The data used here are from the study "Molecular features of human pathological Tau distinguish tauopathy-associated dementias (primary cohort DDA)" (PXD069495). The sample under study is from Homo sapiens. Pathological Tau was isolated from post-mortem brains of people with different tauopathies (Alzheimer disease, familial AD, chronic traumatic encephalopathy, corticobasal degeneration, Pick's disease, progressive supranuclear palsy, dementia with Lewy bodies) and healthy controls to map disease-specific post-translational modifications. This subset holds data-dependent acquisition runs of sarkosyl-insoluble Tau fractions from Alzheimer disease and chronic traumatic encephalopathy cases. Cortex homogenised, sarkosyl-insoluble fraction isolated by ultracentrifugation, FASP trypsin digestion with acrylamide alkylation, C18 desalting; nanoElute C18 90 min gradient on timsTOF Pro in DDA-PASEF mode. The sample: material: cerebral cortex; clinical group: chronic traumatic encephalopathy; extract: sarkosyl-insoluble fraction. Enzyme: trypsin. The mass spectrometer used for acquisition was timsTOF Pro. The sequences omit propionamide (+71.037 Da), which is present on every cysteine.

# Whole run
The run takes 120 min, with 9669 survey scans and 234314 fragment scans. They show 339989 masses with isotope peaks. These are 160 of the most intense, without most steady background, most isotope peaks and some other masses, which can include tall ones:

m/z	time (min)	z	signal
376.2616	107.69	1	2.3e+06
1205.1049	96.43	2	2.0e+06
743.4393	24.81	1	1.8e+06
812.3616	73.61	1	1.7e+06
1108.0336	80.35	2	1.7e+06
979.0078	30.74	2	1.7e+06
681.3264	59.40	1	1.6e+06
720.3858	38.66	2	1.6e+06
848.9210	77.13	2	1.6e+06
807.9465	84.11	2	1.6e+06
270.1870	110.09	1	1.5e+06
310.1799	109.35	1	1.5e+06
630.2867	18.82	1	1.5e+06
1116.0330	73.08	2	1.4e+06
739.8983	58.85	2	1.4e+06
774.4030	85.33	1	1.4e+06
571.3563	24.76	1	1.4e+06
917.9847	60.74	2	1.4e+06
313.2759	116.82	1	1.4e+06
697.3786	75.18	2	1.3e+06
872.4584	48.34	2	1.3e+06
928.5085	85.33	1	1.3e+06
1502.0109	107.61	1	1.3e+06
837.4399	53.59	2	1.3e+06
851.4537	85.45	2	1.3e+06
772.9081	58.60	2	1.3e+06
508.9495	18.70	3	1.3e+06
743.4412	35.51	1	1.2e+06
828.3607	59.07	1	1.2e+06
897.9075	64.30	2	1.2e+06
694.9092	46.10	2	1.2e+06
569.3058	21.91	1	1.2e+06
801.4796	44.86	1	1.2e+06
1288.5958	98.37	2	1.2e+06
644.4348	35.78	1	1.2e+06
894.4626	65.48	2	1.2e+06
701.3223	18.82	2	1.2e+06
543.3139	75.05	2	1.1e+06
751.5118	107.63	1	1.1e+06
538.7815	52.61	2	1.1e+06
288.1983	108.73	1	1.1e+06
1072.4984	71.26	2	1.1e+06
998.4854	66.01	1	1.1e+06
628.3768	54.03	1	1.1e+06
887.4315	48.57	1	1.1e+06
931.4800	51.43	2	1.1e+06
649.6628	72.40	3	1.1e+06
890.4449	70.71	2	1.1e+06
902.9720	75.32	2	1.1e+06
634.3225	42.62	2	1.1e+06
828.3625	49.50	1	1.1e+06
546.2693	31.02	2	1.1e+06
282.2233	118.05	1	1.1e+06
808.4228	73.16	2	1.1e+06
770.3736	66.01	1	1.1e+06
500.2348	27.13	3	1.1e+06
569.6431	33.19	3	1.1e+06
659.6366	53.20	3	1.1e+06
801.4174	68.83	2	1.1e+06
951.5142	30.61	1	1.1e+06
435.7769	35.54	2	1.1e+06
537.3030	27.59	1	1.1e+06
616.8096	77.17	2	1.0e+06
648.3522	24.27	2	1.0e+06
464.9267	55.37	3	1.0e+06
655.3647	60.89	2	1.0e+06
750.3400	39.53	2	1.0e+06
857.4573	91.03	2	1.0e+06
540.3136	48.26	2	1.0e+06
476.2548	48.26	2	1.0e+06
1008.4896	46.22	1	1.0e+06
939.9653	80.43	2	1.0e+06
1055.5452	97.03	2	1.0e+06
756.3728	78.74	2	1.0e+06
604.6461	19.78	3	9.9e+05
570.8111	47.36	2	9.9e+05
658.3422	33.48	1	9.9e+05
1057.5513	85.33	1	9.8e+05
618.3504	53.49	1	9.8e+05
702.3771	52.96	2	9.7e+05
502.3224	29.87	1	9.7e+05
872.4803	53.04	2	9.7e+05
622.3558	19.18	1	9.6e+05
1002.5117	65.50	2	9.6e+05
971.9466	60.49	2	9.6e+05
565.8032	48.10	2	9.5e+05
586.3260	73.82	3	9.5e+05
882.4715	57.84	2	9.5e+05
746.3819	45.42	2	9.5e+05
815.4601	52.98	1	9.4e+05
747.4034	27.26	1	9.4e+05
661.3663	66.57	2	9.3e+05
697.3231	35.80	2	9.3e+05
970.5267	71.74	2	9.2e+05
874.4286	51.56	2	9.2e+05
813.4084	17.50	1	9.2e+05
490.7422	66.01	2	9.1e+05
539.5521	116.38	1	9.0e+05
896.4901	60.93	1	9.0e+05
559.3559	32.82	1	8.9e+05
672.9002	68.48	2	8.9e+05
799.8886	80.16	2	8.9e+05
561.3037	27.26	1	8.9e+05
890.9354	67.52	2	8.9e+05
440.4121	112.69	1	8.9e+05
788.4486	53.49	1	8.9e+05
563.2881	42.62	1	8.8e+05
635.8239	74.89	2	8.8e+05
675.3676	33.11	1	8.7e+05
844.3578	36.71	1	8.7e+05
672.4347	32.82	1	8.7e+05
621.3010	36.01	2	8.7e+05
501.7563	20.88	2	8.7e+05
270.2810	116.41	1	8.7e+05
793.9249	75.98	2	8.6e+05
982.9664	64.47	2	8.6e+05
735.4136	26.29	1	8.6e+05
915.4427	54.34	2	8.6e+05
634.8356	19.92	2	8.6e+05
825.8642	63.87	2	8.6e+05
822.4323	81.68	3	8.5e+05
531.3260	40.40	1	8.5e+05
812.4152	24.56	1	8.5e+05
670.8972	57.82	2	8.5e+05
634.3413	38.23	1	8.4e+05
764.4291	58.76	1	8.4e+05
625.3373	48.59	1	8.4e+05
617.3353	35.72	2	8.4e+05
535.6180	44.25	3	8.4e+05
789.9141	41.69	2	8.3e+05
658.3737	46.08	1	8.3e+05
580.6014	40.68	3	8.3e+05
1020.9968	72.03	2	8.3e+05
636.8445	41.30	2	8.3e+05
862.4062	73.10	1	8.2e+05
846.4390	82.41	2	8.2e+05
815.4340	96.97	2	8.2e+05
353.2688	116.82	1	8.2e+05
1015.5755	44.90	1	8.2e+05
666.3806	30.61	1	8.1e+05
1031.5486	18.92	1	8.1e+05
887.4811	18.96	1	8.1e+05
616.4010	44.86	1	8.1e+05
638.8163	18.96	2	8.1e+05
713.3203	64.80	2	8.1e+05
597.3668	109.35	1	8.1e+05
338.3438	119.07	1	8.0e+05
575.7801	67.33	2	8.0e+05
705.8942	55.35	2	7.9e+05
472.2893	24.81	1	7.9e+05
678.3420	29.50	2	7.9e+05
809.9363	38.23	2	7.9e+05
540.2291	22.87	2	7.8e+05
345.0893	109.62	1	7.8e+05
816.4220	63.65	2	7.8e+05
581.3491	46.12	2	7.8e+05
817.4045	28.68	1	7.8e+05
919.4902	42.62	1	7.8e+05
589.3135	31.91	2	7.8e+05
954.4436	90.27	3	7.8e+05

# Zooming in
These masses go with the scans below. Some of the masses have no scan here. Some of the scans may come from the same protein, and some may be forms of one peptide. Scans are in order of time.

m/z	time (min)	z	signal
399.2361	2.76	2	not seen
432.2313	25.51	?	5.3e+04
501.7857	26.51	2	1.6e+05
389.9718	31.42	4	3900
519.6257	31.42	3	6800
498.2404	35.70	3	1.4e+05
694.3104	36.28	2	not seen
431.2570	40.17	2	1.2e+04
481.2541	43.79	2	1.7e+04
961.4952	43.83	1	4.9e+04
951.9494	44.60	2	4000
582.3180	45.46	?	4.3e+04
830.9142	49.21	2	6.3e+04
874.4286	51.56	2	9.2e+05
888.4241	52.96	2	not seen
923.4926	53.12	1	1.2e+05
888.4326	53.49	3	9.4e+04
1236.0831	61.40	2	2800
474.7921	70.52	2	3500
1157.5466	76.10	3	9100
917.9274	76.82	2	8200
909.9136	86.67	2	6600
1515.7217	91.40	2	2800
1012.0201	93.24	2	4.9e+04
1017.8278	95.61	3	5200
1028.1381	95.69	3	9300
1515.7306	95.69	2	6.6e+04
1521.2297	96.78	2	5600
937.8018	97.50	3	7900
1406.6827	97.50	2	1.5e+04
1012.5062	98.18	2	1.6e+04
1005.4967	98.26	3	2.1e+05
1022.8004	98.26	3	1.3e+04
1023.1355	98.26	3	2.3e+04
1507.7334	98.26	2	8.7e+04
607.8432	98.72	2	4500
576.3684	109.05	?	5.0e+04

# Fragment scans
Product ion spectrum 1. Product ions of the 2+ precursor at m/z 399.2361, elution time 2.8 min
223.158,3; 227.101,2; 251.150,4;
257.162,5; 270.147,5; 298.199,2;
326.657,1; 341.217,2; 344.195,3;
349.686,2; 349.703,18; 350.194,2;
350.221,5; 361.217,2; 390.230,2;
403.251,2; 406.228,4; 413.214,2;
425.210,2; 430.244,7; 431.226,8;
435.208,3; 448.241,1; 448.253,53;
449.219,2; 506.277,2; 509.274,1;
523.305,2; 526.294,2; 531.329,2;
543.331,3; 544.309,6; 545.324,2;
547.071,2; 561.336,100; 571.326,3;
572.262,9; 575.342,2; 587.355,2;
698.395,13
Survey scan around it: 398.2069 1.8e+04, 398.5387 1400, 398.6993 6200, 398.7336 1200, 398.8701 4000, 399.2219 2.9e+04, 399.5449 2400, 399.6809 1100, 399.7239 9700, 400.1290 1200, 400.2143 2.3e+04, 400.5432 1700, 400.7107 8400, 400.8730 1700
Suggested sequence: VHISSVR
Posterior probability: 99%
Fragment assignments: 361.217 (y_3 +SVR); 448.253 (y_4 +S); 561.336 (y_5 +I); 698.395 (y_6 +H); 349.703 (y_6 2+); 350.221 (b_3 +VHI); 257.162 (y_2-NH3); 344.195 (y_3-NH3); 430.244 (y_4-H2O); 431.226 (y_4-NH3); 543.331 (y_5-H2O); 544.309 (y_5-NH3); 506.277 (b_5-H2O); 390.230 (precursor-H2O 2+); 223.158 (int(HI-CO)); 251.150 (int(HI))

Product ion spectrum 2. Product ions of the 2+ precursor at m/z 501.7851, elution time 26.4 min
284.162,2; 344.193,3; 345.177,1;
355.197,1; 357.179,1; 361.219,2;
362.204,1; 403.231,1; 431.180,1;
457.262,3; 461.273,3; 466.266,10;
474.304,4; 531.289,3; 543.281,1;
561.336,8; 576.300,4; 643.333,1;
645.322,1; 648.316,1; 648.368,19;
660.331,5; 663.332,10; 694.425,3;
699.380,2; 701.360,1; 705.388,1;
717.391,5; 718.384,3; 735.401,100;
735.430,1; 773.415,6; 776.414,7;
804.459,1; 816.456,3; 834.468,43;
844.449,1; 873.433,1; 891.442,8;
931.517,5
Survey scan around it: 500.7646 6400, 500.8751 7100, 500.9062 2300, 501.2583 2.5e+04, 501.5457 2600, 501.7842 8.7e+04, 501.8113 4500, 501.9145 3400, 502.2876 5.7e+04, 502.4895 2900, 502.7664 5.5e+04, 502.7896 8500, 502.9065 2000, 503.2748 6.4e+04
Suggested sequence: APVSSSLSVR
Posterior probability: 99%
Fragment assignments: 361.219 (y_3 +SVR); 474.304 (y_4 +L); 561.336 (y_5 +S); 648.368 (y_6 +S); 735.401 (y_7 +S); 834.468 (y_8 +V); 931.517 (y_9 +P); 466.266 (y_9 2+); 355.197 (b_4); 344.193 (y_3-NH3); 717.391 (y_7-H2O); 816.456 (y_8-H2O); 457.262 (y_9-H2O 2+); 284.162 (int(PVS))

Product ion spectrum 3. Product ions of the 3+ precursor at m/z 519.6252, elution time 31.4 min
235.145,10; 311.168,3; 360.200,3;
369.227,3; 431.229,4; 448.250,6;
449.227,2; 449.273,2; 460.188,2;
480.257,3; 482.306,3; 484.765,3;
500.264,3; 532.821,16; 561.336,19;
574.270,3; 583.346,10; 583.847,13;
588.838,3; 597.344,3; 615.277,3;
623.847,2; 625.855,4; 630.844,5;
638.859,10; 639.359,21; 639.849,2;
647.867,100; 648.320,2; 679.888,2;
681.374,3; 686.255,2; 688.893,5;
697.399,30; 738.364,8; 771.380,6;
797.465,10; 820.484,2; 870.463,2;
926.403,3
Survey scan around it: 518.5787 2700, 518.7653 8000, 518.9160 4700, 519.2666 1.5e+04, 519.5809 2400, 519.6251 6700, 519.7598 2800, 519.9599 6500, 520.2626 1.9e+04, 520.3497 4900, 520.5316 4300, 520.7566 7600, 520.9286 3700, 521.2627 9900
Suggested sequence: YVETPR(me)VHISSVR
Posterior probability: 85%
Fragment assignments: 448.250 (y_4); 561.336 (y_5 +I); 797.465 (y_7 +VH); 532.821 (y_9 2+ +PR(me)); 583.346 (y_10 2+ +T); 647.867 (y_11 2+ +E); 697.399 (y_12 2+ +V); 431.229 (y_4-NH3); 681.374 (y_6-NH3); 638.859 (y_11-H2O 2+); 639.359 (y_11-NH3 2+); 688.893 (y_12-NH3 2+); 235.145 (a_2); 369.227 (int(TPR(me))); 583.847 (y_10 2+ M+1)

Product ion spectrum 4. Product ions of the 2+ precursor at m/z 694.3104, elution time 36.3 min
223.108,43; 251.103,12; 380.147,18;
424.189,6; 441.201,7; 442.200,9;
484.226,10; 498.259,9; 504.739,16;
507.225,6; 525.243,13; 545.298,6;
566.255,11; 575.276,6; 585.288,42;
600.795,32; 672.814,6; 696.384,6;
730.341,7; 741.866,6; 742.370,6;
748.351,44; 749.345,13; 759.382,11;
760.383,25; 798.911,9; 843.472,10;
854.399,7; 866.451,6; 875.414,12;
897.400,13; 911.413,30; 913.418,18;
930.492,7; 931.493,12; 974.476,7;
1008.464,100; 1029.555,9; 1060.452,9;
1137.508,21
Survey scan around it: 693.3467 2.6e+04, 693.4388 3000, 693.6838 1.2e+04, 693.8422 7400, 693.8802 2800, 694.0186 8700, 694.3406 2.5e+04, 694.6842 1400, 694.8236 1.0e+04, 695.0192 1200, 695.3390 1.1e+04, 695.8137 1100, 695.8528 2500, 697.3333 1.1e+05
Suggested sequence: SYEPYYSTSYK
Posterior probability: 99%
Fragment assignments: 498.259 (y_4); 585.288 (y_5 +S); 748.351 (y_6 +Y); 911.413 (y_7 +Y); 1008.464 (y_8 +P); 504.739 (y_8 2+); 1137.508 (y_9 +E); 251.103 (b_2 +SY); 380.147 (b_3 +E); 730.341 (y_6-H2O); 223.108 (a_2); 424.189 (int(PYY))

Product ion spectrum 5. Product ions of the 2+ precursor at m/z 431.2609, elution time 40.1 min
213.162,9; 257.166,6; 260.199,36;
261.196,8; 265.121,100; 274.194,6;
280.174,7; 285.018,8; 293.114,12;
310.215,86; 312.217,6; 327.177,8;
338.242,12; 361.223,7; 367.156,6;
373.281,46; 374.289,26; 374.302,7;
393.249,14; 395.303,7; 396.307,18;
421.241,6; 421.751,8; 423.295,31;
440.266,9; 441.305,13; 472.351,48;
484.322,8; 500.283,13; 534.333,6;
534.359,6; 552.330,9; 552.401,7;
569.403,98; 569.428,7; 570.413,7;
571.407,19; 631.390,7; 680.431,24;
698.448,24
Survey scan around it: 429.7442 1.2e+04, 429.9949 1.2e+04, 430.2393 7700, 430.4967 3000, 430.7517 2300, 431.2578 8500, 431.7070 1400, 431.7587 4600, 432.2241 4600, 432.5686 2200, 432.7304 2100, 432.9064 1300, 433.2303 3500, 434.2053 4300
Suggested sequence: YEPVLLK
Posterior probability: 99%
Fragment assignments: 260.199 (y_2 +LK); 373.281 (y_3 +L); 472.351 (y_4 +V); 569.403 (y_5 +P); 698.448 (y_6 +E); 293.114 (b_2 +YE); 680.431 (y_6-H2O); 265.121 (a_2); 213.162 (int(VL)); 310.215 (int(PVL)); 423.295 (int(PVLL))

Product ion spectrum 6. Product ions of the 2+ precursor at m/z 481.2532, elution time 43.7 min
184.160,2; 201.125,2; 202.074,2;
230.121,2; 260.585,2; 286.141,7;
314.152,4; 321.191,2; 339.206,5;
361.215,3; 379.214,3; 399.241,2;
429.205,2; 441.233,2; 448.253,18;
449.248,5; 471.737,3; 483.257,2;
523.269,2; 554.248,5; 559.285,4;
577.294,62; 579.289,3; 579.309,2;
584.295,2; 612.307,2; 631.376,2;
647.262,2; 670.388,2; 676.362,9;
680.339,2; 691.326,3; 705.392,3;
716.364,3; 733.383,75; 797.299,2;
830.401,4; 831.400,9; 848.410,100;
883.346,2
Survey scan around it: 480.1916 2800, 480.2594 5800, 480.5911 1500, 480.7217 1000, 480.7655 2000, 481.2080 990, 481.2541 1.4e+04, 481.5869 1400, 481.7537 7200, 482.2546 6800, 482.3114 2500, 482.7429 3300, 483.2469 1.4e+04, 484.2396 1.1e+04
Suggested sequence: IDGVESVSR
Posterior probability: 99%
Fragment assignments: 361.215 (y_3 +VSR); 448.253 (y_4 +S); 577.294 (y_5 +E); 676.362 (y_6 +V); 733.383 (y_7 +G); 848.410 (y_8 +D); 286.141 (b_3 +IDG); 559.285 (y_5-H2O); 830.401 (y_8-H2O); 201.125 (a_2)

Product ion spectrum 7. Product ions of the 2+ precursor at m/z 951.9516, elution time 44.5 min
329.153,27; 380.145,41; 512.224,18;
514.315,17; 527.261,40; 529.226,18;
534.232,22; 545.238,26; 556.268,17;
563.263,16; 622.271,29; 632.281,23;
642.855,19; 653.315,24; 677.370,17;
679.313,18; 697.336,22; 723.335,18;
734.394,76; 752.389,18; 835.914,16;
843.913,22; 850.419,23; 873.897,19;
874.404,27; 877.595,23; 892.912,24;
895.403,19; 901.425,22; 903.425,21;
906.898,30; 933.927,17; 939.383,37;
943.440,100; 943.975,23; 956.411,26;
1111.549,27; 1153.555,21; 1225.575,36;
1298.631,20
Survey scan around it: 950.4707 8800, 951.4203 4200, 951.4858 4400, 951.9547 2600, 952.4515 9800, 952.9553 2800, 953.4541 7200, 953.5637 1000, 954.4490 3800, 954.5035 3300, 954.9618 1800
Suggested sequence: TDYINANYVDGYNRPK
Posterior probability: 99%
Fragment assignments: 514.315 (y_4); 677.370 (y_5 +Y); 734.394 (y_6 +G); 1111.549 (y_9 +YVD); 843.913 (y_14 2+); 901.425 (y_15 2+ +D); 380.145 (b_3 +TDY); 892.912 (y_15-NH3 2+); 943.440 (precursor-NH3 2+)

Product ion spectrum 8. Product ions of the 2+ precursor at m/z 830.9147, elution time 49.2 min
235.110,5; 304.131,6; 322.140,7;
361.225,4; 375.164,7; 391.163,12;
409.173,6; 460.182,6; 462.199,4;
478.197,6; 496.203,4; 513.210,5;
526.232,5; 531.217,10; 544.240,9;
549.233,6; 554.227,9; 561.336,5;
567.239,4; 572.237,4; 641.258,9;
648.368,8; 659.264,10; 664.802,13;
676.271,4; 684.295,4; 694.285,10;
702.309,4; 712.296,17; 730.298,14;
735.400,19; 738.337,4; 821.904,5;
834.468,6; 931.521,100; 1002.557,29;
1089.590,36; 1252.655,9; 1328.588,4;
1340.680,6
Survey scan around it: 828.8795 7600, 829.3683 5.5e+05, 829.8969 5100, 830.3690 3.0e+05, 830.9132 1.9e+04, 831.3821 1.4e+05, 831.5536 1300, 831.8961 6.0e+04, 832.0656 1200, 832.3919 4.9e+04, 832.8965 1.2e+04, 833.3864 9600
Relative to scan 2, this peptide measures about 658.26 Da heavier. The peaks in common include that scan's y_5, y_6, y_7, y_8 and y_9.
Suggested sequence: AYSSYSAPVSSSLSVR
Posterior probability: 99%
Fragment assignments: 561.336 (y_5); 648.368 (y_6 +S); 735.400 (y_7 +S); 834.468 (y_8 +V); 931.521 (y_9 +P); 1002.557 (y_10 +A); 1089.590 (y_11 +S); 1252.655 (y_12 +Y); 235.110 (b_2 +AY); 322.140 (b_3 +S); 409.173 (b_4 +S); 572.237 (b_5 +Y); 659.264 (b_6 +S); 730.298 (b_7 +A); 304.131 (b_3-H2O); 391.163 (b_4-H2O); 554.227 (b_5-H2O); 641.258 (b_6-H2O); 712.296 (b_7-H2O); 544.240 (a_5); 702.309 (a_7); 821.904 (precursor-H2O 2+)

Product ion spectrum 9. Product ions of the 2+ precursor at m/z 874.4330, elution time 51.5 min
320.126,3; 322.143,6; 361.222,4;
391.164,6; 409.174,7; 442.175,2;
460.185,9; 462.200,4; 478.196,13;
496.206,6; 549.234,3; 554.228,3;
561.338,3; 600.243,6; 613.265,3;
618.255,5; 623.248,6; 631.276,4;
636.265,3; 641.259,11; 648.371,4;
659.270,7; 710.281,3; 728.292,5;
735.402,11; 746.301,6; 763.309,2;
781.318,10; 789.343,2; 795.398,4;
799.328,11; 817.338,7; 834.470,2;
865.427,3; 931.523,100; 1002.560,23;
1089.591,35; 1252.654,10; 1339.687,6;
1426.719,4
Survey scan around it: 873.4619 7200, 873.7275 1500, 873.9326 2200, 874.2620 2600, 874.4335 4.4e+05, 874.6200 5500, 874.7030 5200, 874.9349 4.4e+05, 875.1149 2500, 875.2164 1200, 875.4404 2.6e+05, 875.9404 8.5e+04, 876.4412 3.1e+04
Against scan 8, the neutral mass is about 87.04 Da heavier. Shared peaks include scan 8's y_5, y_6, y_7, y_8, y_9, y_10, y_11 and y_12. Shifted by that mass: scan 8's b_2 to 322.143 (b_3 here), b_3 to 409.174 (b_4 here), b_4 to 496.206 (b_5 here), b_5 to 659.270 (b_6 here), b_6 to 746.301 (b_7 here).
Suggested sequence: SAYSSYSAPVSSSLSVR
Posterior probability: 99%
Fragment assignments: 361.222 (y_3 +SVR); 561.338 (y_5 +SL); 648.371 (y_6 +S); 735.402 (y_7 +S); 834.470 (y_8 +V); 931.523 (y_9 +P); 1002.560 (y_10 +A); 1089.591 (y_11 +S); 1252.654 (y_12 +Y); 1339.687 (y_13 +S); 1426.719 (y_14 +S); 795.398 (y_15 2+ +Y); 322.143 (b_3 +SAY); 409.174 (b_4 +S); 496.206 (b_5 +S); 659.270 (b_6 +Y); 746.301 (b_7 +S); 817.338 (b_8 +A); 391.164 (b_4-H2O); 478.196 (b_5-H2O); 641.259 (b_6-H2O); 728.292 (b_7-H2O); 799.328 (b_8-H2O); 631.276 (a_6); 789.343 (a_8); 865.427 (precursor-H2O 2+)

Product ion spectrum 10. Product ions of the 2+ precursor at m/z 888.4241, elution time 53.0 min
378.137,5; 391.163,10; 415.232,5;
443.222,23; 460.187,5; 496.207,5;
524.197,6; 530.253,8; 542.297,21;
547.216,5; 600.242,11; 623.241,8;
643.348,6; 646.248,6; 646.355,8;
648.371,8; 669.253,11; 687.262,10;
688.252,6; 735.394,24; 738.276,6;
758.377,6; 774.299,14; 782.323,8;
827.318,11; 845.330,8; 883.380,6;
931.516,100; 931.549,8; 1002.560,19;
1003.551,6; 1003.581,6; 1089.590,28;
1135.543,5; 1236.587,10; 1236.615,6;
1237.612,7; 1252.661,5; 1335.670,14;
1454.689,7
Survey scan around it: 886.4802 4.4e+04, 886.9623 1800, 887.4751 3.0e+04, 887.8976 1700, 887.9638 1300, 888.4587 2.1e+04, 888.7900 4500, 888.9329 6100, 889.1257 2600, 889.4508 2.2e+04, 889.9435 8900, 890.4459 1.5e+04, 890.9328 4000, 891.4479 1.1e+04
Suggested sequence: SAYSS(fo)YSAPVSSSLSVR
Posterior probability: 25%
Other contenders: (fo)-SAYSSYSAPVSSSLSVR [5%]
The doubt is over which residue is modified.
Fragment assignments (first sequence): 648.371 (y_6); 735.394 (y_7 +S); 931.516 (y_9 +PV); 1002.560 (y_10 +A); 1089.590 (y_11 +S); 1252.661 (y_12 +Y); 1454.689 (y_14 +SS(fo)); 524.197 (b_5); 687.262 (b_6 +Y); 774.299 (b_7 +S); 845.330 (b_8 +A); 391.163 (b_4-H2O); 669.253 (b_6-H2O); 827.318 (b_8-H2O); 496.207 (a_5)

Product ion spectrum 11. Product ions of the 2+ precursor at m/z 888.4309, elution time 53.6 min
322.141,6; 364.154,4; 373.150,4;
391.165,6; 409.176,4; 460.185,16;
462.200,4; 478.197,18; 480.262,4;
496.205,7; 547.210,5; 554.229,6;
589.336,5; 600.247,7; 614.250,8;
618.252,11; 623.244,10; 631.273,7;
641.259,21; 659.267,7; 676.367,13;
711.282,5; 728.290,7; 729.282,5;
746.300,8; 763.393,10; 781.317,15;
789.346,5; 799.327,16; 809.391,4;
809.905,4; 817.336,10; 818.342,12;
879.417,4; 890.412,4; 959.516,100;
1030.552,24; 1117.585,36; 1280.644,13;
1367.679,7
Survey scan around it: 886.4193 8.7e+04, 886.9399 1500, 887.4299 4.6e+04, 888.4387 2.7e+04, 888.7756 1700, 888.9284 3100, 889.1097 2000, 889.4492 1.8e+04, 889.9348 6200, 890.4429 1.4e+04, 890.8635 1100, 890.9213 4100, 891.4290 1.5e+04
Suggested sequence: SAYSSYSAPVSSSLS(fo)VR
Posterior probability: 40%
Other contenders: SAYSSYSAPVSSS(fo)LSVR [40%]; SAYSSYSAPVSS(fo)SLSVR [5%]
The doubt is over which residue is modified.
Fragment assignments (first sequence): 589.336 (y_5); 676.367 (y_6 +S); 763.393 (y_7 +S); 959.516 (y_9 +PV); 480.262 (y_9 2+); 1030.552 (y_10 +A); 1117.585 (y_11 +S); 1280.644 (y_12 +Y); 1367.679 (y_13 +S); 809.391 (y_15 2+ +YS); 322.141 (b_3 +SAY); 409.176 (b_4 +S); 496.205 (b_5 +S); 659.267 (b_6 +Y); 746.300 (b_7 +S); 817.336 (b_8 +A); 391.165 (b_4-H2O); 478.197 (b_5-H2O); 641.259 (b_6-H2O); 728.290 (b_7-H2O); 799.327 (b_8-H2O); 631.273 (a_6); 789.346 (a_8); 879.417 (precursor-H2O 2+)

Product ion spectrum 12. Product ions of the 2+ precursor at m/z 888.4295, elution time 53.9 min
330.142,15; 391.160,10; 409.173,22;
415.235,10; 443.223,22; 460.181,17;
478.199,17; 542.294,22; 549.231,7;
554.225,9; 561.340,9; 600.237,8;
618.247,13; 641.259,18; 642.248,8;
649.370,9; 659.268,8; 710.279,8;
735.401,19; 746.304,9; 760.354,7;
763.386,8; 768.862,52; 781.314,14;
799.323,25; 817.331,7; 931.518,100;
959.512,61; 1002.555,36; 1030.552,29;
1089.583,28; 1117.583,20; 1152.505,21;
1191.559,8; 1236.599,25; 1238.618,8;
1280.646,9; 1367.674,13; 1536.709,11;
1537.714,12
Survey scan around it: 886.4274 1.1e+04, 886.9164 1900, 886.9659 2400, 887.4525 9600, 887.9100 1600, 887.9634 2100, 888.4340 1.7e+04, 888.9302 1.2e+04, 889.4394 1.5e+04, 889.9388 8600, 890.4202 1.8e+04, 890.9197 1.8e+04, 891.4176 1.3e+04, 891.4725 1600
Suggested sequence: none found

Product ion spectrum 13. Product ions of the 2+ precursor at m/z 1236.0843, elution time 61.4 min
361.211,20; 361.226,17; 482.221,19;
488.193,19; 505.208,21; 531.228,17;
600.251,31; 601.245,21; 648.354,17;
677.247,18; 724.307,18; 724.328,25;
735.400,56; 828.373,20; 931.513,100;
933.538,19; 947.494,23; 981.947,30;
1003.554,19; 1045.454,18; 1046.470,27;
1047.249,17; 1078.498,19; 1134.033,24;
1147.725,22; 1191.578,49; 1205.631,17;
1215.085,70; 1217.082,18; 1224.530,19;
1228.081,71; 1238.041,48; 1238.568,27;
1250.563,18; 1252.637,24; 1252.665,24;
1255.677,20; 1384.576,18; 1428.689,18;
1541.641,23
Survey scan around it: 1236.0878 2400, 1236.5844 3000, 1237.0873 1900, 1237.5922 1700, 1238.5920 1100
Suggested sequence: none found

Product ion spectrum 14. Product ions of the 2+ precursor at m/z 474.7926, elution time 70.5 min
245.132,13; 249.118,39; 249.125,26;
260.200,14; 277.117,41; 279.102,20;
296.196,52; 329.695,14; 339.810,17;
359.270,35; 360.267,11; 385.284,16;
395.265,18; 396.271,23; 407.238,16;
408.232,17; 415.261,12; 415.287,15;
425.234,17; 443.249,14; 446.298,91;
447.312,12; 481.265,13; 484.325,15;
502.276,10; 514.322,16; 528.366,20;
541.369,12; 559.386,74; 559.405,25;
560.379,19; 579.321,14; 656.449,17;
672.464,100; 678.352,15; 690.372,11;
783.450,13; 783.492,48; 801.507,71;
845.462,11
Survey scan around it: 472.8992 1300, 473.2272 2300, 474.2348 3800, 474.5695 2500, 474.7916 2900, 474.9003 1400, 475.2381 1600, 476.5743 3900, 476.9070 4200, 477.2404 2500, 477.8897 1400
Suggested sequence: FELISVIK
Posterior probability: 99%
Fragment assignments: 260.200 (y_2 +IK); 359.270 (y_3 +V); 446.298 (y_4 +S); 559.386 (y_5 +I); 672.464 (y_6 +L); 801.507 (y_7 +E); 277.117 (b_2 +FE); 541.369 (y_5-H2O); 783.492 (y_7-H2O); 249.125 (a_2); 443.249 (int(ELIS))

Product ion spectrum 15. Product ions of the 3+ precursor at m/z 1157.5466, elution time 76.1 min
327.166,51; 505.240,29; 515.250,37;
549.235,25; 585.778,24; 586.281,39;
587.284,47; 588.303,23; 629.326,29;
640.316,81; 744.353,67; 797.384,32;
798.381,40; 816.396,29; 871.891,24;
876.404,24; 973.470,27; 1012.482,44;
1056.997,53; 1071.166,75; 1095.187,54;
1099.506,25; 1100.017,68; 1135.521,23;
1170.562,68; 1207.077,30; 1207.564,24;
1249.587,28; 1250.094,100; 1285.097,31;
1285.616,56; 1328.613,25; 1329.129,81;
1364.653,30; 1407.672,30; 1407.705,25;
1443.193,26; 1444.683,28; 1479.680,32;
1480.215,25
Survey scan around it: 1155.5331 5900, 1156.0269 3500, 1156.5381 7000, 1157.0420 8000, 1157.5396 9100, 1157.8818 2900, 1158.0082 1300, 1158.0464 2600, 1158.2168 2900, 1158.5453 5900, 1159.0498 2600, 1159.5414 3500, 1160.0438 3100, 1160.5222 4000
Suggested sequence: STAPSAAASASASAAASSPAGGGAEALELLEHCGVCR
Posterior probability: 90%
Fragment assignments: 1012.482 (y_19 2+); 1099.506 (y_21 2+ +SS); 1170.562 (y_23 2+ +AA); 1249.587 (y_25 2+ +SA); 1285.097 (y_26 2+ +A); 1328.613 (y_27 2+ +S); 1407.672 (y_29 2+ +SA); 1443.193 (y_30 2+ +A); 515.250 (b_6); 586.281 (b_7 +A); 744.353 (b_9 +AS); 973.470 (b_12 +ASA); 798.381 (y_13-H2O 2+); 797.384 (b_10-H2O); 327.166 (int(APSA))

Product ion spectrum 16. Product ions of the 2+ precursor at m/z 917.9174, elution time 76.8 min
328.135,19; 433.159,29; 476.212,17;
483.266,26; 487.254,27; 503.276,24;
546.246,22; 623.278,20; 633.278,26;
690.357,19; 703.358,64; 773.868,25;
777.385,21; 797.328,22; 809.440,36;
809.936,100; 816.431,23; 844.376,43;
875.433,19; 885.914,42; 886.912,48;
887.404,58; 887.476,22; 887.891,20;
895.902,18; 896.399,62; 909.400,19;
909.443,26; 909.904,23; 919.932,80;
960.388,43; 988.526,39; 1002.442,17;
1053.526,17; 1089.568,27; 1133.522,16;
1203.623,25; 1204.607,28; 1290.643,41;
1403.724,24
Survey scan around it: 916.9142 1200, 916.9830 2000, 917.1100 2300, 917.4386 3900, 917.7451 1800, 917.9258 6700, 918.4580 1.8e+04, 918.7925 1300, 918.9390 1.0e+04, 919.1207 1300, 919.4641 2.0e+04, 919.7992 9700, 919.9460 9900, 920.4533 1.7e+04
Suggested sequence: FPLEM(ox)QIYCFDADR
Posterior probability: 90%
Fragment assignments: 476.212 (y_4); 623.278 (y_5 +F); 797.328 (y_6 +C); 960.388 (y_7 +Y); 844.376 (y_13 2+); 487.254 (b_4); 875.433 (b_7 +M(ox)QI); 885.914 (precursor-CH4SO 2+); 909.400 (precursor-NH3 2+); 909.904 (precursor-NH3 2+ M+1)

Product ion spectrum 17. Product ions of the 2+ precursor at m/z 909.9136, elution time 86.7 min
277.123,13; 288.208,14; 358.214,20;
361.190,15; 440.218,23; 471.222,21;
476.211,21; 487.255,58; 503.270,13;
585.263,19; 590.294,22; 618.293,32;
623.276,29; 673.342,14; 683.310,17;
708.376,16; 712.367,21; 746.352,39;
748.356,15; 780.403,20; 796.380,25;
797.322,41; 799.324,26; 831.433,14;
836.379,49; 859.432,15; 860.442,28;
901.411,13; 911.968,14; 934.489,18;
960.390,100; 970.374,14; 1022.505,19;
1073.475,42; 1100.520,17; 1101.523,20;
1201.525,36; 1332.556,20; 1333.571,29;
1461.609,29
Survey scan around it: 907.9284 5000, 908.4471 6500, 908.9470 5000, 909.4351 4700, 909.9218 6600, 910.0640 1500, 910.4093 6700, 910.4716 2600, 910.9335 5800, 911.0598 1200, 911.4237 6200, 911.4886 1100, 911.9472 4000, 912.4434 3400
Relative to scan 16, the neutral mass is about 16.01 Da lighter. Recurring here: that scan's b_4, y_4, y_5, y_6 and y_7. Shifted by that mass, divided by the ion's charge: that scan's b_7 to 859.432, y_13 2+ to 836.379.
Suggested sequence: FPLEMQIYCFDADR
Posterior probability: 99%
Fragment assignments: 361.190 (y_3 +ADR); 476.211 (y_4 +D); 623.276 (y_5 +F); 797.322 (y_6 +C); 960.390 (y_7 +Y); 1073.475 (y_8 +I); 1201.525 (y_9 +Q); 1332.556 (y_10 +M); 1461.609 (y_11 +E); 836.379 (y_13 2+ +PL); 358.214 (b_3 +FPL); 487.255 (b_4 +E); 618.293 (b_5 +M); 746.352 (b_6 +Q); 859.432 (b_7 +I); 1022.505 (b_8 +Y); 901.411 (precursor-NH3 2+); 712.367 (int(PLEMQI)); 1333.571 (y_10 M+1)

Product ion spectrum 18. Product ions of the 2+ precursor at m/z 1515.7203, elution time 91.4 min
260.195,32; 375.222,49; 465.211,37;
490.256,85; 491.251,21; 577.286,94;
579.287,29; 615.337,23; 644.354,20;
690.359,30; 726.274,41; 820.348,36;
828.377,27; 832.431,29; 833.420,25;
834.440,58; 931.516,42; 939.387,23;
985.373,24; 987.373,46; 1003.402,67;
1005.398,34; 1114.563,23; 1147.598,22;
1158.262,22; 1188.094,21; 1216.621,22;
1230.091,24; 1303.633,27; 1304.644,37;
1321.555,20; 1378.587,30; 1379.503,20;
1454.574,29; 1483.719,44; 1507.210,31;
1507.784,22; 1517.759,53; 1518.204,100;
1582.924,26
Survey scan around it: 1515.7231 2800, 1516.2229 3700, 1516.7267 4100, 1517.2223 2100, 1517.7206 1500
Suggested sequence: SYSSSSGSLM(ox)PSLENLDLSQVAAISN(deam)DLK
Posterior probability: 85%
Fragment assignments: 260.195 (y_2 +LK); 375.222 (y_3 +D); 490.256 (y_4 +N(deam)); 577.286 (y_5 +S); 690.359 (y_6 +I); 832.431 (y_8 +AA); 931.516 (y_9 +V); 1188.094 (y_22 2+); 1216.621 (y_23 2+ +G); 1303.633 (y_25 2+ +SS); 1003.402 (b_10); 1483.719 (precursor-CH4SO 2+); 1507.210 (precursor-NH3 2+)

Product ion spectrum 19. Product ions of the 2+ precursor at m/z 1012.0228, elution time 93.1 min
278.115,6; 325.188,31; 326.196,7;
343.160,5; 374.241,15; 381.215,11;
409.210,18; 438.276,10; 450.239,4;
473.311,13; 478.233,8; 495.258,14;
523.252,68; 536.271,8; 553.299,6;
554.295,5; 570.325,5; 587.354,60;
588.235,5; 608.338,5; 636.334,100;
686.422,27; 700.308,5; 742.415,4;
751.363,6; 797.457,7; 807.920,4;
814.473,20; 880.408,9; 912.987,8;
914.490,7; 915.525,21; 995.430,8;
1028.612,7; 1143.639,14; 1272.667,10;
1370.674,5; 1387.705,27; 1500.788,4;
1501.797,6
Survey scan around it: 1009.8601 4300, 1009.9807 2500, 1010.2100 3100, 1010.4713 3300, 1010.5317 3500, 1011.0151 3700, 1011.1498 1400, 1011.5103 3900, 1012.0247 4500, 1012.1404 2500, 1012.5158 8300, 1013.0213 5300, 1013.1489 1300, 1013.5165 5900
Suggested sequence: (pyro)-QSPINIDEDLTQVNVNLK
Posterior probability: 99%
Fragment assignments: 374.241 (y_3 +NLK); 473.311 (y_4 +V); 587.354 (y_5 +N); 686.422 (y_6 +V); 814.473 (y_7 +Q); 915.525 (y_8 +T); 1028.612 (y_9 +L); 1143.639 (y_10 +D); 1272.667 (y_11 +E); 1387.705 (y_12 +D); 1500.788 (y_13 +I); 807.920 (y_14 2+ +N); 912.987 (y_16 2+ +PI); 409.210 (b_4); 523.252 (b_5 +N); 636.334 (b_6 +I); 751.363 (b_7 +D); 880.408 (b_8 +E); 995.430 (b_9 +D); 570.325 (y_5-NH3); 797.457 (y_7-NH3); 1370.674 (y_12-NH3); 278.115 (b_3-H2O); 381.215 (a_4); 495.258 (a_5); 608.338 (a_6); 325.188 (int(PIN)); 343.160 (int(NID)); 553.299 (int(PINID)); 1501.797 (y_13 M+1)

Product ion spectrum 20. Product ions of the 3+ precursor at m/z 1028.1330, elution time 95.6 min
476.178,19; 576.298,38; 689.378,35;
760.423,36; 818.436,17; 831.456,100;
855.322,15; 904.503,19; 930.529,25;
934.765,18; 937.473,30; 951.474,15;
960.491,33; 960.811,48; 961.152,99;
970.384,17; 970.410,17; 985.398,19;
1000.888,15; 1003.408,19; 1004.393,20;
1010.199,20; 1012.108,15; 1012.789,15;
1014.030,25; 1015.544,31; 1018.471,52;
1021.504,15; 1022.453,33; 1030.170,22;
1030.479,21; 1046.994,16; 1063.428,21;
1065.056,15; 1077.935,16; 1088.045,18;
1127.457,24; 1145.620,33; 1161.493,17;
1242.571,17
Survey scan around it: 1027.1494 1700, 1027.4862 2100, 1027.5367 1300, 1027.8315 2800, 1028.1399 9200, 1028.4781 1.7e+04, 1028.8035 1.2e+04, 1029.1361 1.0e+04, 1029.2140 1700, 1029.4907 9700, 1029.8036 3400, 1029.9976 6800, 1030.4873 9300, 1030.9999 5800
Suggested sequence: SYSSSSGSLM(ox)PSLENLDLSQVAAISNDLK with an iron(III) ion in place of three protons (+52.911 Da); the site is not settled
Posterior probability: 40%
Fragment assignments: 576.298 (y_5); 689.378 (y_6 +I); 760.423 (y_7 +A); 831.456 (y_8 +A); 930.529 (y_9 +V); 1145.620 (y_11 +SQ); 1242.571 (y_23 2+); 1003.408 (b_10); 985.398 (b_10-H2O); 1022.453 (precursor-NH3 3+)

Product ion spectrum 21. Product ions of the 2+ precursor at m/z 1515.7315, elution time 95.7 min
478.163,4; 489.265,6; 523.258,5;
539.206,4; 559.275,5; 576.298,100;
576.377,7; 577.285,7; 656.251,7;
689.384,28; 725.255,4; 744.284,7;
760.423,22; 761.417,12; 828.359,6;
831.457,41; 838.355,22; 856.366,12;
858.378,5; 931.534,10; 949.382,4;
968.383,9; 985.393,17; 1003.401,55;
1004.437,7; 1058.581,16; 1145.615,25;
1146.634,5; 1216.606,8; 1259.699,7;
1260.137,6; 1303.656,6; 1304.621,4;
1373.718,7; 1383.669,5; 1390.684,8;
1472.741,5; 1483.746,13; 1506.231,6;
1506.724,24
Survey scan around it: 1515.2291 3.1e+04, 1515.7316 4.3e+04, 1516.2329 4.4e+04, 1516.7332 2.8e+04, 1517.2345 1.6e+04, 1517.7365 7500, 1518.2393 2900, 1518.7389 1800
The same precursor as scan 18, but 4 min later. A modification may sit on another residue here, which would move the fragments between the two sites. Shared peaks include that scan's b_10, y_23 2+ and y_25 2+.
Suggested sequence: SYSSSSGSLM(ox)PSLEN(deam)LDLSQVAAISNDLK
Posterior probability: 85%
Fragment assignments: 489.265 (y_4); 576.298 (y_5 +S); 689.384 (y_6 +I); 760.423 (y_7 +A); 831.457 (y_8 +A); 1058.581 (y_10 +QV); 1145.615 (y_11 +S); 1373.718 (y_13 +DL); 1216.606 (y_23 2+); 1260.137 (y_24 2+ +S); 1303.656 (y_25 2+ +S); 1390.684 (y_27 2+ +SS); 656.251 (b_7); 856.366 (b_9 +SL); 1003.401 (b_10 +M(ox)); 559.275 (y_5-NH3); 838.355 (b_9-H2O); 985.393 (b_10-H2O); 1506.724 (precursor-H2O 2+)

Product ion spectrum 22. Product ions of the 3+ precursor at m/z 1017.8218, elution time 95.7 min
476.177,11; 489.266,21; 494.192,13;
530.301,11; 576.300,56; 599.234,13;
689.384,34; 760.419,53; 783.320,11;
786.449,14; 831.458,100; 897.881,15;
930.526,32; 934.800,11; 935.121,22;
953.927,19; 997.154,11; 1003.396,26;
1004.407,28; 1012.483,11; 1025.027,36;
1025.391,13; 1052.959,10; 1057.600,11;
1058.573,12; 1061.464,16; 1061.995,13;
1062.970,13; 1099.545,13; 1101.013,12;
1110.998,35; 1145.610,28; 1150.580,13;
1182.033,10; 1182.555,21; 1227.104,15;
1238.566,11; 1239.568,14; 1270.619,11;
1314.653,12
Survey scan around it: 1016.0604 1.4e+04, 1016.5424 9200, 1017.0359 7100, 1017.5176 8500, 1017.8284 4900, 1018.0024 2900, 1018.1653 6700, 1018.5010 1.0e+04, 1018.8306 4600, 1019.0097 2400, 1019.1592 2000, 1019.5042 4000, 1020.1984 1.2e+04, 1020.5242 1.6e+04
Suggested sequence: SYSSSSGSLM(ox)PSLENLDLSQVAAISNDLK plus a sodium ion in place of a proton (+21.982 Da), site not determined
Posterior probability: 40%
Fragment assignments: 489.266 (y_4); 576.300 (y_5 +S); 689.384 (y_6 +I); 760.419 (y_7 +A); 831.458 (y_8 +A); 930.526 (y_9 +V); 1058.573 (y_10 +Q); 1145.610 (y_11 +S); 1025.027 (y_19 2+); 1227.104 (y_23 2+); 1270.619 (y_24 2+ +S); 599.234 (b_6); 1003.396 (b_10); 494.192 (b_5-H2O); 1004.407 (b_10 M+1)

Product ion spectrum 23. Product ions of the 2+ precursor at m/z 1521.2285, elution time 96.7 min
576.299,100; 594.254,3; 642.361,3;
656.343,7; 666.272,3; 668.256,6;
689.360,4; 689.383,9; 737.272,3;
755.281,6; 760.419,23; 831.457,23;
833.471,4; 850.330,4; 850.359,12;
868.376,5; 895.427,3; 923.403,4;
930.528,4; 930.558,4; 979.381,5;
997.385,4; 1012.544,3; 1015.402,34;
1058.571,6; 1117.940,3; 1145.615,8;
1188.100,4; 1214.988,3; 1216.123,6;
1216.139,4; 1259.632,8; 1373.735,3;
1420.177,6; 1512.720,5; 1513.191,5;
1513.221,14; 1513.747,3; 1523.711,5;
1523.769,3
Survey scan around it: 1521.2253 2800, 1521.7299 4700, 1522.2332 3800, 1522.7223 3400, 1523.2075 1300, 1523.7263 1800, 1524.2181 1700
Suggested sequence: not identified

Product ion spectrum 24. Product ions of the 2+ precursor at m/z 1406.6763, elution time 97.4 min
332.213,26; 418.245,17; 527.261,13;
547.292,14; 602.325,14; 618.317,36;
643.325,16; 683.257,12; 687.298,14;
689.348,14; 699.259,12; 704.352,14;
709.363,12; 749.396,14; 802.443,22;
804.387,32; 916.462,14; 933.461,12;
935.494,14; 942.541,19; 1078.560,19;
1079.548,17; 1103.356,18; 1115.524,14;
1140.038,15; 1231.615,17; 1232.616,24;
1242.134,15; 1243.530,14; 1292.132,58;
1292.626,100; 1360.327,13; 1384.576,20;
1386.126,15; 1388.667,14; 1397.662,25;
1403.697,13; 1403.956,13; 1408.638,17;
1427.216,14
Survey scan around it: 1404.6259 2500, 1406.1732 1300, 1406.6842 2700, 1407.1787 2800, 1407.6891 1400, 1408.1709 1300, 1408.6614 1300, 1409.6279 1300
Suggested sequence: SAAPGSLGYQ(deam)WLSDGSGVFEIAEASGVR
Posterior probability: 40%
Other contenders: SAAPGSLGYQWLSDGSGVFEIAEASGVR picked at isotope +1 [15%]
A deamidated peptide is hard to tell from a heavier isotope of the unmodified one.
Fragment assignments (first sequence): 418.245 (y_4); 618.317 (y_6 +EA); 689.348 (y_7 +A); 802.443 (y_8 +I); 1078.560 (y_10 +FE); 1292.132 (y_25 2+); 804.387 (b_9); 1232.616 (b_12 +Q(deam)WL); 1397.662 (precursor-H2O 2+); 1292.626 (y_25 2+ M+1)

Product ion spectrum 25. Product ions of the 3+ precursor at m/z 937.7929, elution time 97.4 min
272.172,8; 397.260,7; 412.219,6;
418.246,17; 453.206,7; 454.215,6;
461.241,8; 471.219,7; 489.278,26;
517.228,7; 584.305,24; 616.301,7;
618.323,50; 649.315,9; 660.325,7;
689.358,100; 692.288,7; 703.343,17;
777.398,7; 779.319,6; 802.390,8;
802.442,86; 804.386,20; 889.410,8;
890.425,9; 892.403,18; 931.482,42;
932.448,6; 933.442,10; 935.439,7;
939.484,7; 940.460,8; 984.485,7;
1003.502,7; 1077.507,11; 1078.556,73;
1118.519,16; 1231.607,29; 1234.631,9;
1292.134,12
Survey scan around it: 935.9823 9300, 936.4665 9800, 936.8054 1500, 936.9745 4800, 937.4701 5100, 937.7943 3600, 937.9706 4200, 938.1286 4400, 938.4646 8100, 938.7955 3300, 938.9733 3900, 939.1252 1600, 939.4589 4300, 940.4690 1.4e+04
Suggested sequence: SAAPGSLGYQWLSDGSGVFEIAEASGVR
Posterior probability: 99%
Fragment assignments: 418.246 (y_4); 489.278 (y_5 +A); 618.323 (y_6 +E); 689.358 (y_7 +A); 802.442 (y_8 +I); 931.482 (y_9 +E); 1078.556 (y_10 +F); 1234.631 (y_12 +GV); 940.460 (y_18 2+); 471.219 (b_6); 584.305 (b_7 +L); 804.386 (b_9 +GY); 932.448 (b_10 +Q); 1118.519 (b_11 +W); 1231.607 (b_12 +L); 1077.507 (y_20-NH3 2+); 453.206 (b_6-H2O); 412.219 (int(PGSLG)); 461.241 (int(FEIA))

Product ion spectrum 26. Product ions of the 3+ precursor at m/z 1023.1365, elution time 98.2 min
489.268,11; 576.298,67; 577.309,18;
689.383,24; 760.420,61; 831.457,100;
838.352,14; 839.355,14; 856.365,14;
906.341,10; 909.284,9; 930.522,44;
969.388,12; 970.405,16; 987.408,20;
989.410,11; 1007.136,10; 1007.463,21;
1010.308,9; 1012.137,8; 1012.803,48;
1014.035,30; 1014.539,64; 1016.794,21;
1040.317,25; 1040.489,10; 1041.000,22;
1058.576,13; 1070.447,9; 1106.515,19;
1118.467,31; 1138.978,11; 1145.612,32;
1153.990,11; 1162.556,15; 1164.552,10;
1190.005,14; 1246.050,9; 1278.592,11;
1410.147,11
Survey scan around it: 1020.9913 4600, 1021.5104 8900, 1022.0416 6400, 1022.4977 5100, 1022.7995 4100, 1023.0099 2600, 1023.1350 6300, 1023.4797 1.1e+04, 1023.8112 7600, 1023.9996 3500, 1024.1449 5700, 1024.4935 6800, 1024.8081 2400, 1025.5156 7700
Suggested sequence: SYSSSSGSLMP(ox)SLENLDLSQVAAISNDLK with a calcium ion in place of two protons (+37.947 Da); the site is not settled
Posterior probability: 40%
Fragment assignments: 489.268 (y_4); 576.298 (y_5 +S); 689.383 (y_6 +I); 760.420 (y_7 +A); 831.457 (y_8 +A); 930.522 (y_9 +V); 1058.576 (y_10 +Q); 1145.612 (y_11 +S); 1041.000 (y_19 2+); 1106.515 (y_20 2+ +M); 1278.592 (y_24 2+); 856.365 (b_9); 987.408 (b_10 +M); 838.352 (b_9-H2O); 969.388 (b_10-H2O); 839.355 (b_9-H2O M+1)

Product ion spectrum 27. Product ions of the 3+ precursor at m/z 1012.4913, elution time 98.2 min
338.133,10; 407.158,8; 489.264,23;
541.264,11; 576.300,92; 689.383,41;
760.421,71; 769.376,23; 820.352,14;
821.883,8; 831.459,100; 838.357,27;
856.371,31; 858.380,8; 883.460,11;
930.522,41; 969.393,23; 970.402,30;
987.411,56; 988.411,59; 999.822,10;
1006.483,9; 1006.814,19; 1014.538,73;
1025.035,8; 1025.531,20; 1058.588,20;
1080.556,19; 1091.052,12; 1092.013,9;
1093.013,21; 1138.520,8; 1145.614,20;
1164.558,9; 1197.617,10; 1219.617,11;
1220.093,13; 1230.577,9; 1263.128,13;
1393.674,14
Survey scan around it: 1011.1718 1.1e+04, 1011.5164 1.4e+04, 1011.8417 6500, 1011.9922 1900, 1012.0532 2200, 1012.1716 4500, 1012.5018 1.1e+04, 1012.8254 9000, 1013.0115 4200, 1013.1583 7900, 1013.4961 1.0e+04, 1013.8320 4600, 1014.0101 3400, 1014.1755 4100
Suggested sequence: SYSSSSGSLMPSLENLDLSQVAAISNDLK plus a sodium ion in place of a proton (+21.982 Da), site not determined
Posterior probability: 40%
Fragment assignments: 489.264 (y_4); 576.300 (y_5 +S); 689.383 (y_6 +I); 760.421 (y_7 +A); 831.459 (y_8 +A); 930.522 (y_9 +V); 1058.588 (y_10 +Q); 1145.614 (y_11 +S); 1025.035 (y_19 2+); 338.133 (b_3 +SYS); 856.371 (b_9); 987.411 (b_10 +M); 407.158 (b_4-H2O); 838.357 (b_9-H2O); 969.393 (b_10-H2O); 1006.483 (precursor-H2O 3+); 1006.814 (precursor-NH3 3+); 541.264 (int(PSLEN)); 988.411 (b_10 M+1); 1025.531 (y_19 2+ M+1)

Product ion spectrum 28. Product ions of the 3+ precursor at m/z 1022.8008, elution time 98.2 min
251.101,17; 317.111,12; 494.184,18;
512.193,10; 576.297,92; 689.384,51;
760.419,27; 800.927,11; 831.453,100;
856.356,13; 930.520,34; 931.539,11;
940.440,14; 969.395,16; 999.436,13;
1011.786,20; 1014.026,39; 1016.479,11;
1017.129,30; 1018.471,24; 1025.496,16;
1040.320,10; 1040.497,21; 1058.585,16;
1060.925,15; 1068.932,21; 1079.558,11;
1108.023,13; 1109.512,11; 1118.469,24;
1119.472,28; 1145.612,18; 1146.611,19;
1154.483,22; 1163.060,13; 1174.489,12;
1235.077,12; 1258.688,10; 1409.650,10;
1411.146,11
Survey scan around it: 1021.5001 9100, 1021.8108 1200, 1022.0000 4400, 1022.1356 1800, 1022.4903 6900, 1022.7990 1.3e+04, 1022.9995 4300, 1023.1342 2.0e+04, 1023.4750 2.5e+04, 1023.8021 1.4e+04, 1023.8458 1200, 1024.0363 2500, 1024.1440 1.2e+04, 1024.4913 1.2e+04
Suggested sequence: SYSSSSGSLMPSLENLDLSQVAAISNDLK with an iron(III) ion in place of three protons (+52.911 Da); the site is not settled
Posterior probability: 40%
Fragment assignments: 576.297 (y_5); 689.384 (y_6 +I); 760.419 (y_7 +A); 831.453 (y_8 +A); 930.520 (y_9 +V); 1058.585 (y_10 +Q); 1145.612 (y_11 +S); 1258.688 (y_12 +L); 800.927 (y_15 2+ +NLD); 1040.497 (y_19 2+); 251.101 (b_2 +SY); 512.193 (b_5 +SSS); 856.356 (b_9); 494.184 (b_5-H2O); 969.395 (b_10-H2O); 1017.129 (precursor-NH3 3+); 1146.611 (y_11 M+1)

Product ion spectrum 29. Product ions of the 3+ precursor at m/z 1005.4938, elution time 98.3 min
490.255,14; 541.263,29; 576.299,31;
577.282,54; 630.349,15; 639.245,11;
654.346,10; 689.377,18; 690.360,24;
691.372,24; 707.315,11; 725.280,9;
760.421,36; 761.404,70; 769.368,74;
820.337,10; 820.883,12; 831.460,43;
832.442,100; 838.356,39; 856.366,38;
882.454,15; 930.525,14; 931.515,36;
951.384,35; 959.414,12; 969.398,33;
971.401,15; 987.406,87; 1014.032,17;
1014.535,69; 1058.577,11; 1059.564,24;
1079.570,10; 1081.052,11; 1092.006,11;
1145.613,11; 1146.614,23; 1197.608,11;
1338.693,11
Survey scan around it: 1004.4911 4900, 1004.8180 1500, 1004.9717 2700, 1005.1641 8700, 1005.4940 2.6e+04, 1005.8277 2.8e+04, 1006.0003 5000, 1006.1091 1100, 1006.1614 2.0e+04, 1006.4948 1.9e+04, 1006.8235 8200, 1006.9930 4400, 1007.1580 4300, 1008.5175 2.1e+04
Against scan 18, this peptide measures about 15.97 Da lighter. Recurring here: that scan's y_4, y_5, y_6, y_8 and y_9.
Suggested sequence: SYSSSSGSLMPSLENLDLSQVAAISN(deam)DLK
Posterior probability: 85%
Fragment assignments: 490.255 (y_4); 577.282 (y_5 +S); 690.360 (y_6 +I); 761.404 (y_7 +A); 832.442 (y_8 +A); 931.515 (y_9 +V); 1059.564 (y_10 +Q); 1146.614 (y_11 +S); 630.349 (y_12 2+ +L); 1014.535 (y_19 2+); 856.366 (b_9); 987.406 (b_10 +M); 725.280 (b_8-H2O); 838.356 (b_9-H2O); 969.398 (b_10-H2O); 959.414 (a_10); 541.263 (int(PSLEN)); 654.346 (int(PSLENL))

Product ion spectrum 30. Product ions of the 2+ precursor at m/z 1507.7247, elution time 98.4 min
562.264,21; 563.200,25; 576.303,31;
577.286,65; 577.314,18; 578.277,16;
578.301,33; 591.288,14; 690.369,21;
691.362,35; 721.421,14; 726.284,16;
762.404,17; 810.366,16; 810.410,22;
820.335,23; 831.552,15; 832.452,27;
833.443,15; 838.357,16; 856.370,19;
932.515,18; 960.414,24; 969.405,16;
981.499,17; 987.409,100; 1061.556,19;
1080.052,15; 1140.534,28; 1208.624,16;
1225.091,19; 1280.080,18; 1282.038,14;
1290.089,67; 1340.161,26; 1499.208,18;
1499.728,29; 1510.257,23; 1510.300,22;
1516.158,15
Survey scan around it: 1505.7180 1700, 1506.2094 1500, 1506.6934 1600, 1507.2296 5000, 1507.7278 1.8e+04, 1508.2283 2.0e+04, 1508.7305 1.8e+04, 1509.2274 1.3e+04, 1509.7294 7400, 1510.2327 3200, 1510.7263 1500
Suggested sequence: SYSSSSGSLMPSLENLDLSQVAAISN(deam)DLK
Posterior probability: 30%
Fragment assignments: 577.286 (y_5); 690.369 (y_6 +I); 832.452 (y_8 +AA); 1080.052 (y_20 2+); 1208.624 (y_23 2+ +GSL); 856.370 (b_9); 987.409 (b_10 +M); 838.357 (b_9-H2O); 969.405 (b_10-H2O); 1499.208 (precursor-NH3 2+)

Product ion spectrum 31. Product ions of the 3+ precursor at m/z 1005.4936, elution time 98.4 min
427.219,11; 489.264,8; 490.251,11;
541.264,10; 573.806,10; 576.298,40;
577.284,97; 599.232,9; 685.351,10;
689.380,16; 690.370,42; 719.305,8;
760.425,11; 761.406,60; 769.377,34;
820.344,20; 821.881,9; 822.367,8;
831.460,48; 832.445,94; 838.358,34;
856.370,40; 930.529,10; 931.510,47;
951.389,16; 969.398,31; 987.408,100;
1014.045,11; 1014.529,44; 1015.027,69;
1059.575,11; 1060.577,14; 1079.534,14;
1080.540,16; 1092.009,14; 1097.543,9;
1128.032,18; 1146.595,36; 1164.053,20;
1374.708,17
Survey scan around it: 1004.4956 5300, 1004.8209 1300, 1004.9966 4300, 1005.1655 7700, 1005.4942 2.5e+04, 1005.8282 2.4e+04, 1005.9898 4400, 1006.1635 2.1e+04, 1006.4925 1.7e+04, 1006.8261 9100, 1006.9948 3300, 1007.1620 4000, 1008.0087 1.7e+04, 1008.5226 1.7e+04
The same precursor as scan 29 and at about the same time. Shared peaks include scan 29's y_5, y_6, y_7, y_8, y_9, y_10, y_11 and y_19 2+.
Suggested sequence: SYSSSSGSLMPSLENLDLSQVAAISN(deam)DLK
Posterior probability: 90%
Fragment assignments: 490.251 (y_4); 577.284 (y_5 +S); 690.370 (y_6 +I); 761.406 (y_7 +A); 832.445 (y_8 +A); 931.510 (y_9 +V); 1059.575 (y_10 +Q); 1146.595 (y_11 +S); 573.806 (y_11 2+); 1374.708 (y_13 +DL); 1014.529 (y_19 2+); 599.232 (b_6); 856.370 (b_9 +GSL); 987.408 (b_10 +M); 838.358 (b_9-H2O); 969.398 (b_10-H2O); 427.219 (int(PSLE)); 541.264 (int(PSLEN)); 1015.027 (y_19 2+ M+1); 1060.577 (y_10 M+1)

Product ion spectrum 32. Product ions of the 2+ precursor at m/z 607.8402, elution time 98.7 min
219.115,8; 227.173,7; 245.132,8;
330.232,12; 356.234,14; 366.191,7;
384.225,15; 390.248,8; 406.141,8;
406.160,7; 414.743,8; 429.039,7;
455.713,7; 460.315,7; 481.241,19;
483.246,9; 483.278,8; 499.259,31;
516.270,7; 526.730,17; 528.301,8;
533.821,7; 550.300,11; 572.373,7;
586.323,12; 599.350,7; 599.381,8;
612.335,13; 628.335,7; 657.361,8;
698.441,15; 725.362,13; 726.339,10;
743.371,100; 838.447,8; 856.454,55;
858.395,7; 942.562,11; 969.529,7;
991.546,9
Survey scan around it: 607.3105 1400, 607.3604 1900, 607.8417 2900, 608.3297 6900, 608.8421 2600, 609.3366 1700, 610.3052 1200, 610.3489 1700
Suggested sequence: QAALDPFILLN
Posterior probability: 98%
Fragment assignments: 384.225 (b_4); 499.259 (b_5 +D); 743.371 (b_7 +PF); 856.454 (b_8 +I); 969.529 (b_9 +L); 481.241 (b_5-H2O); 725.362 (b_7-H2O); 726.339 (b_7-NH3); 838.447 (b_8-H2O); 227.173 (int(IL))

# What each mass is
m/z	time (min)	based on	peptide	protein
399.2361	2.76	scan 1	VHISSVR	NEFL
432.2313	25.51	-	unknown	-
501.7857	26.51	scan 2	APVSSSLSVR	NEFL
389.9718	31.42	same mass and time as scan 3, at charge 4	YVETPR(me)VHISSVR	NEFL
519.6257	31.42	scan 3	YVETPR(me)VHISSVR	NEFL
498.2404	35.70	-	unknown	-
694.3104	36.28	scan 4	SYEPYYSTSYK	NEFL
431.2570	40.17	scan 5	YEPVLLK	PTPRZ1
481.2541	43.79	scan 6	IDGVESVSR	PTPRZ1
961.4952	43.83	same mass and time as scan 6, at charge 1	IDGVESVSR	PTPRZ1
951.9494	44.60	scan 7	TDYINANYVDGYNRPK	PTPRZ1
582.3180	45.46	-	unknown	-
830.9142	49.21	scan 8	AYSSYSAPVSSSLSVR	NEFL
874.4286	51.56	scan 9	SAYSSYSAPVSSSLSVR	NEFL
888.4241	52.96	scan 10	SAYSS(fo)YSAPVSSSLSVR (only a guess)	NEFL, if the peptide is right
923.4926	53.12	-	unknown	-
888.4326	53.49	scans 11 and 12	SAYSSYSAPVSSSLS(fo)VR (site uncertain)	NEFL
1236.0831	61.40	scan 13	unknown	-
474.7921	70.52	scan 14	FELISVIK	PTPRZ1
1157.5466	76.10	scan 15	STAPSAAASASASAAASSPAGGGAEALELLEHCGVCR	TRIM28
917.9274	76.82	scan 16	FPLEM(ox)QIYCFDADR	PTPRZ1
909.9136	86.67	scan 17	FPLEMQIYCFDADR	PTPRZ1
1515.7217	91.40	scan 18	SYSSSSGSLM(ox)PSLENLDLSQVAAISN(deam)DLK	NEFL
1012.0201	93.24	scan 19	(pyro)-QSPINIDEDLTQVNVNLK	PTPRZ1
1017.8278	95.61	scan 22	SYSSSSGSLM(ox)PSLENLDLSQVAAISNDLK and a sodium ion in place of a proton (+21.982 Da), position not fixed by the fragments (only a guess)	NEFL, if the peptide is right
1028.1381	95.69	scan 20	SYSSSSGSLM(ox)PSLENLDLSQVAAISNDLK plus an iron(III) ion in place of three protons (+52.911 Da), site not determined (only a guess)	NEFL, if the peptide is right
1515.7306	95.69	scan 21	SYSSSSGSLM(ox)PSLEN(deam)LDLSQVAAISNDLK	NEFL
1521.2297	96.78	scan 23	unknown	-
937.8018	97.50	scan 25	SAAPGSLGYQWLSDGSGVFEIAEASGVR	TRAP1
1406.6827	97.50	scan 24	SAAPGSLGYQ(deam)WLSDGSGVFEIAEASGVR (only a guess)	TRAP1, if the peptide is right
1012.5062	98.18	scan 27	SYSSSSGSLMPSLENLDLSQVAAISNDLK and a sodium ion in place of a proton (+21.982 Da), position not fixed by the fragments (only a guess)	NEFL, if the peptide is right
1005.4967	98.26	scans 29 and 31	SYSSSSGSLMPSLENLDLSQVAAISN(deam)DLK	NEFL
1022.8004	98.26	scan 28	SYSSSSGSLMPSLENLDLSQVAAISNDLK, carrying an iron(III) ion in place of three protons (+52.911 Da) at an undetermined site (only a guess)	NEFL, if the peptide is right
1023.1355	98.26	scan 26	SYSSSSGSLMP(ox)SLENLDLSQVAAISNDLK with a calcium ion in place of two protons (+37.947 Da); the site is not settled (only a guess)	NEFL, if the peptide is right
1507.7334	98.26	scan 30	SYSSSSGSLMPSLENLDLSQVAAISN(deam)DLK (only a guess)	NEFL, if the peptide is right
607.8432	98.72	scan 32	QAALDPFILLN	PTPRZ1
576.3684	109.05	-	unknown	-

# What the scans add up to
- Scans 1, 2, 3, 4, 8, 9, 11, 18, 21, 29 and 31: 7 peptides of Neurofilament light polypeptide (NEFL, P07196). These scans cover residues 5-15, 18-30, 38-54 and 56-84 of its 543 residues. Scans 10, 20, 22, 26, 27, 28 and 30 may belong here too.
- Scans 5, 6, 7, 14, 16, 17, 19 and 32: 7 peptides of Receptor-type tyrosine-protein phosphatase zeta (PTPRZ1, P23471). These scans cover residues 61-78, 149-162, 197-205, 209-219, 1269-1275, 1780-1795 and 2202-2209 of its 2315 residues.